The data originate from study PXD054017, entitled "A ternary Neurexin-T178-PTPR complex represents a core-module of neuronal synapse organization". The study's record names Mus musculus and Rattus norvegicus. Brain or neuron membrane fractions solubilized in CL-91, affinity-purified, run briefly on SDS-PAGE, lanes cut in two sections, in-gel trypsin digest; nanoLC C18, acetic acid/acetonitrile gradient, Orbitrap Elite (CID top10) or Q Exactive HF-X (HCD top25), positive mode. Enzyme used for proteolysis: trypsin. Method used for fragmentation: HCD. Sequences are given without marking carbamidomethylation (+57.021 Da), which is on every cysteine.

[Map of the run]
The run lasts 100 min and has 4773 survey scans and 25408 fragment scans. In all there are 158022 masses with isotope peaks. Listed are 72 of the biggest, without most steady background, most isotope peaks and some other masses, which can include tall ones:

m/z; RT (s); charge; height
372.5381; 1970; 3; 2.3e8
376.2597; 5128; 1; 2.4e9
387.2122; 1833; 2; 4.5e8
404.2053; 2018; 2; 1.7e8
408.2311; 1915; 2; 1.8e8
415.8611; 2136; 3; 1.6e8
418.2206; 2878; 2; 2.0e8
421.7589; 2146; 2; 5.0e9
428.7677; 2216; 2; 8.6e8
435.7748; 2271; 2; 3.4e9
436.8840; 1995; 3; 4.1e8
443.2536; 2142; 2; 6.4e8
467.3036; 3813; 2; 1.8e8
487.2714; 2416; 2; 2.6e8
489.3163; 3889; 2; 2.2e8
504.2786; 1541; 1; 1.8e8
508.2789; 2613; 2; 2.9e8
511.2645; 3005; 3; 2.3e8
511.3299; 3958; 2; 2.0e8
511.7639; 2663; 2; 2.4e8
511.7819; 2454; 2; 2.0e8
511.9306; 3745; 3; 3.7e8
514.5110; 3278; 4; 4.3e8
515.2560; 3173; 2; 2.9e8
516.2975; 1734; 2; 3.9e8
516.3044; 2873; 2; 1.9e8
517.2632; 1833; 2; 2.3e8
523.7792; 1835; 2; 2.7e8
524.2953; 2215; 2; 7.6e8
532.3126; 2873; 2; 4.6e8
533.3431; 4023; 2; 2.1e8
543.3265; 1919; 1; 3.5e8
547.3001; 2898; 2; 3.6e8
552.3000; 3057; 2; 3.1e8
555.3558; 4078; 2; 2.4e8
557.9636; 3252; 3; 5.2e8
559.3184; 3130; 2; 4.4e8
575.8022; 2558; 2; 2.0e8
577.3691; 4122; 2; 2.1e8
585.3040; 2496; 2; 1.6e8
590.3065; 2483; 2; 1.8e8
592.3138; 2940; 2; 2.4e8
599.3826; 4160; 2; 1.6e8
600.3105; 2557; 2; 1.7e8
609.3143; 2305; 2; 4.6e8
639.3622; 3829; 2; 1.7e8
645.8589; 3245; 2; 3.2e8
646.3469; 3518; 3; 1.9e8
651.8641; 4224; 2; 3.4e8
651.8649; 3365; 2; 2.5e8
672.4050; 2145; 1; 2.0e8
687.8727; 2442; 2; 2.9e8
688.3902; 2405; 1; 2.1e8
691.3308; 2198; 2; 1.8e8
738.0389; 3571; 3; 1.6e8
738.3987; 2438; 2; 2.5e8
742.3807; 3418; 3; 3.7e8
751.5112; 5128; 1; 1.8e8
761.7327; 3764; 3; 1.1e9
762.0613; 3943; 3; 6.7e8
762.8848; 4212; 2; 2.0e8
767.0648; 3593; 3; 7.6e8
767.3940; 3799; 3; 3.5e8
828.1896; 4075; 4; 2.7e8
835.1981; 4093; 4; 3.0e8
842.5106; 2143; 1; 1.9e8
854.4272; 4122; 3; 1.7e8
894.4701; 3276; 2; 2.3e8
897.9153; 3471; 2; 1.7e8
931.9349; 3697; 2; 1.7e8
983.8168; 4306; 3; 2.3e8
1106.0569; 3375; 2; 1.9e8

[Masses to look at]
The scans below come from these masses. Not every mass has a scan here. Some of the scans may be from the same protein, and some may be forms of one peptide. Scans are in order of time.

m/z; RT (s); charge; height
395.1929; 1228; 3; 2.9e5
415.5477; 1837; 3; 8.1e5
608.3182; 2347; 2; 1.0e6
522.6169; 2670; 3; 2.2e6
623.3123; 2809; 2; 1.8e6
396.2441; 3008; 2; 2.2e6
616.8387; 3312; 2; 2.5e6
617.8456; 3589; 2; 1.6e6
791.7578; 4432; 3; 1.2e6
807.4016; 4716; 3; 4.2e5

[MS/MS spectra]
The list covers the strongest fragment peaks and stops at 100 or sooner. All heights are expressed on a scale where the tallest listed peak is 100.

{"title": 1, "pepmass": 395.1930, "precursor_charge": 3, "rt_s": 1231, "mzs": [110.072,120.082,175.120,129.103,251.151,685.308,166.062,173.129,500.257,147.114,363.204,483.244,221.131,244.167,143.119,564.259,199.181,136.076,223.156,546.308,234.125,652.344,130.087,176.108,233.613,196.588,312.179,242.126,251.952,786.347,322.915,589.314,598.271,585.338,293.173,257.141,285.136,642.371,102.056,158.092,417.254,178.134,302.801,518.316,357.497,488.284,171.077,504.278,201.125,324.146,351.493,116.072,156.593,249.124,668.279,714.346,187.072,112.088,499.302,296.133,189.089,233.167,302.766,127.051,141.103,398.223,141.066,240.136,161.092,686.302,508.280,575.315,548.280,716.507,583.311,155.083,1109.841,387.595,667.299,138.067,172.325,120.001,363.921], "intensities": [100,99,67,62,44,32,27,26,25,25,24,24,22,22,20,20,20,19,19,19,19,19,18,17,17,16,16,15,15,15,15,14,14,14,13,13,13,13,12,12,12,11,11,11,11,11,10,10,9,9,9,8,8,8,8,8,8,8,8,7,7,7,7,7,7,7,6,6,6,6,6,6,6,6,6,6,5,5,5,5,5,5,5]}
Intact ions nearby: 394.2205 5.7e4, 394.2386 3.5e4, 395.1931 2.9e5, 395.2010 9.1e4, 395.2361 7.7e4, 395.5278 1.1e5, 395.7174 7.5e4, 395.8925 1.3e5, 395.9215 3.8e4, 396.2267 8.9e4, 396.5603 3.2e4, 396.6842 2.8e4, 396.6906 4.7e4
What it could be:
- LHFTSDGNHR - near certain, 99%
Ion assignments: 110.072 (immonium H) | 120.082 (immonium F) | 175.120 (y1) | 251.151 (b2) | 685.308 (y6) | 483.244 (y4) | 223.156 (a2) | 233.613 (y4-NH3++) | 312.179 (y2) | 242.126 (y4++) | 786.347 (y7) | 598.271 (y5) | 158.092 (y1-NH3) | 357.497 (y9+++) | 156.593 (y2++) | 668.279 (y6-NH3) | 112.088 (immonium R-NH3) | 398.223 (b3) | 667.299 (y6-H2O)

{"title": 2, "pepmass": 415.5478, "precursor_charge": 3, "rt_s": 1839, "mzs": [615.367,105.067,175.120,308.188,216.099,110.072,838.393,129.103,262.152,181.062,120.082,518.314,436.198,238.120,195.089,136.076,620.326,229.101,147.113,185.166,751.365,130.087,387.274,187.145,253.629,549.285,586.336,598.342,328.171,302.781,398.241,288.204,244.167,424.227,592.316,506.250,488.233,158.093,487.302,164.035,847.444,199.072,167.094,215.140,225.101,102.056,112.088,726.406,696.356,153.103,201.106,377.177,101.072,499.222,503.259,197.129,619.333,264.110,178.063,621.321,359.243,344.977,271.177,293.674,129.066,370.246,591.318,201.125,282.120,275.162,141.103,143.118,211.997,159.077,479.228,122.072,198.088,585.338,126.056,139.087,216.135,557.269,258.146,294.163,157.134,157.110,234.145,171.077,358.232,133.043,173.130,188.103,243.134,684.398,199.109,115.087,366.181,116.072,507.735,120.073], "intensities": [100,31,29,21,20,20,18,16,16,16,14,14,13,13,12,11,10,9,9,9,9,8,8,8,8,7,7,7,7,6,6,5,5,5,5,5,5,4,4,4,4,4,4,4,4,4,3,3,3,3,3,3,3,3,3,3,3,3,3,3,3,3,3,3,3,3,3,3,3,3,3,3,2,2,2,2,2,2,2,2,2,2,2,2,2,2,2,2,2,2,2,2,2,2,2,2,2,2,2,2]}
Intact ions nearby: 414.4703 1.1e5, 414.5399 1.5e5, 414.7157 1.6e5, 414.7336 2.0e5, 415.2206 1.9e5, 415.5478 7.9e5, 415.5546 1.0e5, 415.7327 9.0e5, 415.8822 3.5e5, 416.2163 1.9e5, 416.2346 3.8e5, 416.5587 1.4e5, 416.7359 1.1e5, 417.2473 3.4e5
What it could be:
- LVGHSMAICTR - near certain, 99%
Ion assignments: 175.120 (y1) | 110.072 (immonium H) | 838.393 (y7) | 436.198 (y3) | 620.326 (y5) | 185.166 (a2) | 751.365 (y6) | 549.285 (y4) | 488.233 (y8++) | 158.093 (y1-NH3) | 112.088 (immonium R-NH3) | 696.356 (b7) | 479.228 (y8-H2O++) | 557.269 (y10-H2O++) | 157.110 (y1-H2O) | 133.043 (immonium C(cam)) | 507.735 (y9-H2O++)

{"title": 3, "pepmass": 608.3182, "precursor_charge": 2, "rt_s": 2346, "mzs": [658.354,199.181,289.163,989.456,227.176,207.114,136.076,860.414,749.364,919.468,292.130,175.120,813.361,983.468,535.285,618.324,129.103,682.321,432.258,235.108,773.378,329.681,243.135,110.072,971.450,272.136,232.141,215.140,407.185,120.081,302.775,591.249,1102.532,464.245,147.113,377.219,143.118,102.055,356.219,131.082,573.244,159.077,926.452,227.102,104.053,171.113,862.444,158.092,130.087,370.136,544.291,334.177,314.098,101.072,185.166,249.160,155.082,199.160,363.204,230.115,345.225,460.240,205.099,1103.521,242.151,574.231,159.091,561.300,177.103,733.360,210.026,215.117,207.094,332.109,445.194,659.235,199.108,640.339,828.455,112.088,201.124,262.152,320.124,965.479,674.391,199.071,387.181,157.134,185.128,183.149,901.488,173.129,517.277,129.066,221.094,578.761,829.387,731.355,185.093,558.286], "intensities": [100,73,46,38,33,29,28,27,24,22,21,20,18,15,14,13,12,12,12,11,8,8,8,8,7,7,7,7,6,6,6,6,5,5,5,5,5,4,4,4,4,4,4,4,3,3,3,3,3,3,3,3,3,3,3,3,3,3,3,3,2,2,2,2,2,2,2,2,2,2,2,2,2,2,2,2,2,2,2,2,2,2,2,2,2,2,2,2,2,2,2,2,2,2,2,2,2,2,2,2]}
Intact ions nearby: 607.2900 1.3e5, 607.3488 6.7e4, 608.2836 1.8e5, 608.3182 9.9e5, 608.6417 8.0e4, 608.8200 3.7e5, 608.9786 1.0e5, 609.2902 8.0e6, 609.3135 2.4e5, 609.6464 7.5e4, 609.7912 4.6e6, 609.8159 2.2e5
What it could be:
- LLESDPESIGR - near certain, 99%
Ion assignments: 658.354 (y6) | 199.181 (a2) | 989.456 (y9) | 227.176 (b2) | 860.414 (y8) | 175.120 (y1) | 432.258 (y4) | 773.378 (y7) | 329.681 (y6++) | 243.135 (int. LE) | 971.450 (y9-H2O) | 232.141 (y2) | 215.140 (int. LE-CO) | 1102.532 (y10) | 143.118 (int. IG-CO) | 102.055 (immonium E) | 356.219 (b3) | 227.102 (int. PE) | 171.113 (int. IG) | 158.092 (y1-NH3) | 314.098 (int. ESD-H2O) | 345.225 (y3) | 561.300 (y5) | 215.117 (y2-NH3) | 332.109 (int. ESD) | 445.194 (int. LESD) | 199.108 (int. PE-CO) | 640.339 (y6-H2O) | 112.088 (immonium R-NH3) | 201.124 (int. SI) | 173.129 (int. SI-CO)
Further peaks fit a co-eluting peptide: AYGLMM[Oxidation]ATTSR (2+), giving 235.108 (b2) | 262.152 (y2) | 292.130 (b3) | 464.245 (y4) | 535.285 (y5) | 682.321 (y6) | 813.361 (y7) | 926.452 (y8) | 983.468 (y9)

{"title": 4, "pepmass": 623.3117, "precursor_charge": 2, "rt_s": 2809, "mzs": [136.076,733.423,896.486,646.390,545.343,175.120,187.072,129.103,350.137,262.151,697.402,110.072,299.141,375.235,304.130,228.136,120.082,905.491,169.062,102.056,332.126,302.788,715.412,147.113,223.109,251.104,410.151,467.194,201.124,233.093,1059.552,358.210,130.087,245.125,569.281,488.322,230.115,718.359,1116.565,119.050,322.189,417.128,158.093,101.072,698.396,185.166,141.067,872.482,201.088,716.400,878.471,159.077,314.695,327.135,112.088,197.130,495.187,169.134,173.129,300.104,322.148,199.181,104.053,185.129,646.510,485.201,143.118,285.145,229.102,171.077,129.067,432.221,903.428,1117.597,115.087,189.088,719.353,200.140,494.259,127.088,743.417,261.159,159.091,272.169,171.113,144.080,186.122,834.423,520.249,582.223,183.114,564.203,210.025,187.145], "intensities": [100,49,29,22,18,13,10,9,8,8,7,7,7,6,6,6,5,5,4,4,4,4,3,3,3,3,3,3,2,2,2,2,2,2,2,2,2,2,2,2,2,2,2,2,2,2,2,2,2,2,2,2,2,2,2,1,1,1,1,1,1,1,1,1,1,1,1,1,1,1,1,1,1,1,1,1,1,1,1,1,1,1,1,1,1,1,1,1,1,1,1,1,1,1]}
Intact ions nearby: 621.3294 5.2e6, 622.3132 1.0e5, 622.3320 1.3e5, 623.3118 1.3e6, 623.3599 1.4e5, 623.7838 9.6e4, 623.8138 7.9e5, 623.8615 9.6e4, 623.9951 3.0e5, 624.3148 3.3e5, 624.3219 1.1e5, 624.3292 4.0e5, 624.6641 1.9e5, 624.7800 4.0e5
What it could be:
- EGYYSTGLLSR - near certain, 99%
Ion assignments: 136.076 (immonium Y) | 733.423 (y7) | 896.486 (y8) | 646.390 (y6) | 545.343 (y5) | 175.120 (y1) | 187.072 (b2) | 350.137 (b3) | 262.151 (y2) | 299.141 (int. YY-CO) | 375.235 (y3) | 169.062 (b2-H2O) | 102.056 (a1) | 332.126 (b3-H2O) | 715.412 (y7-H2O) | 223.109 (int. YS-CO) | 251.104 (int. YS) | 201.124 (int. LS) | 233.093 (int. YS-H2O) | 1059.552 (y9) | 358.210 (y3-NH3) | 245.125 (y2-NH3) | 488.322 (y4) | 1116.565 (y10) | 158.093 (y1-NH3) | 716.400 (y7-NH3) | 878.471 (y8-H2O) | 159.077 (a2) | 314.695 (y6-H2O++) | 327.135 (int. YY) | 112.088 (immonium R-NH3) | 495.187 (b4-H2O) | 173.129 (int. LS-CO) | 143.118 (int. GL-CO) | 171.077 (int. ST-H2O) | 189.088 (int. ST) | 171.113 (int. GL) | 582.223 (b5-H2O) | 183.114 (int. LS-H2O)

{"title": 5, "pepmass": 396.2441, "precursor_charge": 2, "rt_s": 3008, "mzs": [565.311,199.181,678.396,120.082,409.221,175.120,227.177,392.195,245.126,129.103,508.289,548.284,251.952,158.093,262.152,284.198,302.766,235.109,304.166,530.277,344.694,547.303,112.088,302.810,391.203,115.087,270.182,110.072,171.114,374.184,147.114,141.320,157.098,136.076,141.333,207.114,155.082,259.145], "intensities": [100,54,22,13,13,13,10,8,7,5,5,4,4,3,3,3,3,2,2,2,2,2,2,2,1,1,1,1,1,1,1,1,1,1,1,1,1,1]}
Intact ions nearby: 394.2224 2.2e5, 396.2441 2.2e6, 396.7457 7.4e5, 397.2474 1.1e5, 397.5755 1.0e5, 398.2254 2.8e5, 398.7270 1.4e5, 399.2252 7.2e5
What it could be:
- LLGVFSR - near certain, 99%
Ion assignments: 565.311 (y5) | 199.181 (a2) | 678.396 (y6) | 120.082 (immonium F) | 409.221 (y3) | 175.120 (y1) | 227.177 (b2) | 392.195 (y3-NH3) | 245.126 (y2-NH3) | 129.103 (int. GV-CO) | 508.289 (y4) | 548.284 (y5-NH3) | 158.093 (y1-NH3) | 262.152 (y2) | 284.198 (b3) | 235.109 (int. FS) | 304.166 (int. GVF) | 547.303 (y5-H2O) | 112.088 (immonium R-NH3) | 270.182 (int. LGV) | 171.114 (int. LG) | 157.098 (int. GV) | 207.114 (int. FS-CO)

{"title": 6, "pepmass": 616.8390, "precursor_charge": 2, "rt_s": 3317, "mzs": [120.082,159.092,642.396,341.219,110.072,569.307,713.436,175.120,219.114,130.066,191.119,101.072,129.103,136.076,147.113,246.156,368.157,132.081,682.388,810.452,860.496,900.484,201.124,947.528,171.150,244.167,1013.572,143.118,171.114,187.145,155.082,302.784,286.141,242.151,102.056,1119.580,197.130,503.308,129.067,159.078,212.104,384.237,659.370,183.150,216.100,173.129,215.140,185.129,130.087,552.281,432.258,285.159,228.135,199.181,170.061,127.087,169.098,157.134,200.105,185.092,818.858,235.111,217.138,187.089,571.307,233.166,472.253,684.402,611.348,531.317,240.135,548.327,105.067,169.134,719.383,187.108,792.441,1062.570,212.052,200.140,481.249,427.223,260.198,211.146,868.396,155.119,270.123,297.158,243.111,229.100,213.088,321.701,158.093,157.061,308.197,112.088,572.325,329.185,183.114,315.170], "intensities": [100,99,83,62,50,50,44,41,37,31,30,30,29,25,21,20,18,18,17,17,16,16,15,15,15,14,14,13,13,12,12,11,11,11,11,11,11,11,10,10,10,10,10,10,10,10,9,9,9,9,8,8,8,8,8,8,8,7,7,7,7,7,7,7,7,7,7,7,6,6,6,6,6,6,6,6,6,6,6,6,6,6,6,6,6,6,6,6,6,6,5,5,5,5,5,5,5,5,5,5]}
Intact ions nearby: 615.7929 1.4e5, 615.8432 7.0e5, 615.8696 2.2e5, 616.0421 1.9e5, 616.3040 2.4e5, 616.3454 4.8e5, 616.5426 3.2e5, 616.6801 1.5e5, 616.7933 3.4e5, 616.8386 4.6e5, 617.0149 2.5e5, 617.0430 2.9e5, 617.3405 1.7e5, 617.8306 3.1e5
What it could be:
- LGDSFAPGSLIR - near certain, 99%
Ion assignments: 120.082 (immonium F) | 642.396 (y6) | 713.436 (y7) | 175.120 (y1) | 860.496 (y8) | 947.528 (y9) | 143.118 (a2) | 171.114 (b2) | 286.141 (b3) | 1119.580 (y11) | 1062.570 (y10) | 321.701 (y6++) | 158.093 (y1-NH3) | 112.088 (immonium R-NH3)

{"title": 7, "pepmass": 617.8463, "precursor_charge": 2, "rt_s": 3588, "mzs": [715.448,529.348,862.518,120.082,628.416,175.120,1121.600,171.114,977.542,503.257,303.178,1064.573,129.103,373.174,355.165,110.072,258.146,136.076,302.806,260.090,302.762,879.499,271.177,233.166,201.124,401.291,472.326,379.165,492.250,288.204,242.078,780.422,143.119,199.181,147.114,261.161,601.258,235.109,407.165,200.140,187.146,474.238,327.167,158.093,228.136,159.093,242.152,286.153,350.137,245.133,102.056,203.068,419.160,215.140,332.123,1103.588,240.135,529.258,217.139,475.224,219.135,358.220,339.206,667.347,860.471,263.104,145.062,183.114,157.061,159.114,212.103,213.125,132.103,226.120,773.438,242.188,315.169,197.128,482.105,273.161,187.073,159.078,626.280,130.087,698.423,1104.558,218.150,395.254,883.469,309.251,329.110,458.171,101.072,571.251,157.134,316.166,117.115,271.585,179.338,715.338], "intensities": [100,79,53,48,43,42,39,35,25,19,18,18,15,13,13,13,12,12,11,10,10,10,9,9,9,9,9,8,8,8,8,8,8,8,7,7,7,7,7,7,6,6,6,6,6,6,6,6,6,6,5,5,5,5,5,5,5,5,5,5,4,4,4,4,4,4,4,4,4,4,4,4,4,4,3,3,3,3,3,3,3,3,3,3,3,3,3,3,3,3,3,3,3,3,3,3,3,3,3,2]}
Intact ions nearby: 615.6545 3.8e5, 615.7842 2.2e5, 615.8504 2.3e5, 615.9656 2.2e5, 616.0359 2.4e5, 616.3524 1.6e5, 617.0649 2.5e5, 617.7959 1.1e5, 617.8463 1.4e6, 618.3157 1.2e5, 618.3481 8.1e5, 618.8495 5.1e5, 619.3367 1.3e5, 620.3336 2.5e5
What it could be:
- LGSDFSVGAIIR - near certain, 99%
Ion assignments: 715.448 (y7) | 529.348 (y5) | 862.518 (y8) | 120.082 (immonium F) | 628.416 (y6) | 175.120 (y1) | 1121.600 (y11) | 171.114 (b2) | 977.542 (y9) | 1064.573 (y10) | 373.174 (b4) | 355.165 (b4-H2O) | 258.146 (b3) | 260.090 (int. GSD) | 271.177 (y2-NH3) | 401.291 (y3) | 472.326 (y4) | 288.204 (y2) | 242.078 (int. GSD-H2O) | 143.119 (a2) | 235.109 (int. FS) | 158.093 (y1-NH3) | 228.136 (int. VGA) | 242.152 (int. GAI) | 350.137 (int. SDF) | 203.068 (int. SD) | 332.123 (int. SDF-H2O) | 1103.588 (y11-H2O) | 240.135 (b3-H2O) | 263.104 (int. DF) | 145.062 (int. GS) | 315.169 (int. SVGA) | 698.423 (y7-NH3)

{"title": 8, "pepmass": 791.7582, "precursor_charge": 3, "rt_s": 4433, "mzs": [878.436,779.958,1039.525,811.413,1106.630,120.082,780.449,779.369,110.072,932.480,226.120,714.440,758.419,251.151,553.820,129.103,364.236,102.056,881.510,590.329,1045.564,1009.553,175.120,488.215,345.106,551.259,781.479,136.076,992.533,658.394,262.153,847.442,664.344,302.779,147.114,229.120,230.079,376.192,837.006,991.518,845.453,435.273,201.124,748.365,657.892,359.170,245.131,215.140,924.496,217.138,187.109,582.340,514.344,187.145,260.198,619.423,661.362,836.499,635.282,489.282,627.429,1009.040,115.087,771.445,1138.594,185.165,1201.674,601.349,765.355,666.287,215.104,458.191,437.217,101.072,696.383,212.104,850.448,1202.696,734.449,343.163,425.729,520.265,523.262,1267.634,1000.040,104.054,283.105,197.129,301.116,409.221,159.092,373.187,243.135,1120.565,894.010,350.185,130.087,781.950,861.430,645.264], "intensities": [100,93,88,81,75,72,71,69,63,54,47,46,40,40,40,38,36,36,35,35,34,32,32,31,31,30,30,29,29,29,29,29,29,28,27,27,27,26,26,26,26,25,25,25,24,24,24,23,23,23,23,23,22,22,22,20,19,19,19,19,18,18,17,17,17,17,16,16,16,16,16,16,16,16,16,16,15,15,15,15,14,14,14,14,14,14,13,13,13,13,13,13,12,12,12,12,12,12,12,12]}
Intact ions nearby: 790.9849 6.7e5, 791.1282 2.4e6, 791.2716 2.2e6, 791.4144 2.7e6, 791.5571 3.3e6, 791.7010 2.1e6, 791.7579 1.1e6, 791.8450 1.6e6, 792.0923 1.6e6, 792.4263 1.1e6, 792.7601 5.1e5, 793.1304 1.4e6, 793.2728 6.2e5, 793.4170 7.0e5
What it could be:
- IHLAFNDIDVEPQFDFLVIK - near certain, 99%
Ion assignments: 1039.525 (b9) | 811.413 (b7) | 1106.630 (y9) | 120.082 (immonium F) | 110.072 (immonium H) | 251.151 (b2) | 553.820 (y9++) | 129.103 (y1-H2O) | 364.236 (b3) | 102.056 (immonium E) | 881.510 (y7) | 488.215 (int. PQFD) | 147.114 (y1) | 435.273 (b4) | 748.365 (int. PQFDFL) | 924.496 (b8) | 582.340 (b5) | 260.198 (y2) | 619.423 (y5) | 635.282 (int. PQFDF) | 1138.594 (b10) | 458.191 (int. NDID) | 101.072 (immonium Q) | 696.383 (b6) | 734.449 (y6) | 343.163 (int. NDI) | 520.265 (b9++) | 1267.634 (b11) | 373.187 (int. PQF) | 130.087 (y1-NH3)

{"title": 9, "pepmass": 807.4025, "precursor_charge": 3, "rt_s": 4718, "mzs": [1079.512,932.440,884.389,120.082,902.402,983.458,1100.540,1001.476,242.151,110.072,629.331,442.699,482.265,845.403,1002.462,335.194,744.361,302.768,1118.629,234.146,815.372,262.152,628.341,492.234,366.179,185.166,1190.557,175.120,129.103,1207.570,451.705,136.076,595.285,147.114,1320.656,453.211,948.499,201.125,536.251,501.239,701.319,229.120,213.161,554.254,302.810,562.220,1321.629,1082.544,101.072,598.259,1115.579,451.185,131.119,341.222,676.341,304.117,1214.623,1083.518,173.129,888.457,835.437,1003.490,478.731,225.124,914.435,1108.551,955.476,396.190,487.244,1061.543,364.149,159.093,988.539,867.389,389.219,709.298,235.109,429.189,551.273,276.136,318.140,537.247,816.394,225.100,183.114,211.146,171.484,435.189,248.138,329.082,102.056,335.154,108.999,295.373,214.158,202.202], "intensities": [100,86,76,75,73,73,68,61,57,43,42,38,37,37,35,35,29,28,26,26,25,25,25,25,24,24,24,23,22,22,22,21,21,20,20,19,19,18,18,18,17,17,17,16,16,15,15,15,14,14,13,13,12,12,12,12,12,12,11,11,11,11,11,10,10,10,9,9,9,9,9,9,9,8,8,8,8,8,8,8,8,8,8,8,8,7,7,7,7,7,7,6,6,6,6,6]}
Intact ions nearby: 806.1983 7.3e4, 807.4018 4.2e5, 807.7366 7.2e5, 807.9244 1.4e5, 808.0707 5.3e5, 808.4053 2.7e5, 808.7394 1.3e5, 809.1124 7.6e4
What it could be:
- DLHSTFNSVVLQFSTDFFTSK - near certain, 99%
Ion assignments: 1079.512 (y9) | 932.440 (y8) | 884.389 (b8-H2O) | 120.082 (immonium F) | 902.402 (b8) | 983.458 (b9-H2O) | 1100.540 (b10) | 1001.476 (b9) | 242.151 (int. LQ) | 110.072 (immonium H) | 629.331 (y5) | 442.699 (b8-H2O++) | 482.265 (y4) | 845.403 (y7) | 335.194 (y3) | 744.361 (y6) | 234.146 (y2) | 815.372 (b7) | 492.234 (b9-H2O++) | 366.179 (b3) | 185.166 (int. VL-CO) | 1190.557 (y10-NH3) | 129.103 (y1-H2O) | 1207.570 (y10) | 451.705 (b8++) | 595.285 (y10-H2O++) | 147.114 (y1) | 1320.656 (y11) | 453.211 (b4) | 201.125 (a2) | 536.251 (b5-H2O) | 501.239 (b9++) | 701.319 (b6) | 229.120 (b2) | 213.161 (int. VL) | 554.254 (b5) | 1082.544 (b10-H2O) | 101.072 (immonium Q) | 451.185 (int. FSTD) | 341.222 (int. VLQ) | 304.117 (int. STD) | 1083.518 (b10-NH3) | 914.435 (y8-H2O) | 364.149 (int. TDF) | 159.093 (y3-H2O++) | 389.219 (int. LQF) | 235.109 (int. FS) | 276.136 (int. QF) | 225.100 (int. HS) | 248.138 (int. QF-CO)

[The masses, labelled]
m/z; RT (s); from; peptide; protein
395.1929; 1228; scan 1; LHFTSDGNHR; Csmd2
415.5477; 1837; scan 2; LVGHSMAICTR; Csmd2
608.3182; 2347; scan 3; LLESDPESIGR; Csmd2
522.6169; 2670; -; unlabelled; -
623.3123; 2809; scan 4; EGYYSTGLLSR; Csmd2
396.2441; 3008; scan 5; LLGVFSR; Csmd2
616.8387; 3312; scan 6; LGDSFAPGSLIR; Csmd2
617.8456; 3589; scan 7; LGSDFSVGAIIR; Csmd2
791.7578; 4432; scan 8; IHLAFNDIDVEPQFDFLVIK; Csmd2
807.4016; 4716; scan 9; DLHSTFNSVVLQFSTDFFTSK; Csmd2

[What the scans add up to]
- Scans 1, 2, 3, 4, 5, 6, 7, 8 and 9: 9 peptides of CUB and Sushi multiple domains 2 (Csmd2, A0ABK0LJ80, Rattus norvegicus). These scans cover residues 331-340, 689-708, 1236-1242, 1423-1443, 1820-1831, 2532-2542, 2999-3010, 3074-3084 and 3545-3555 of its 3640 residues.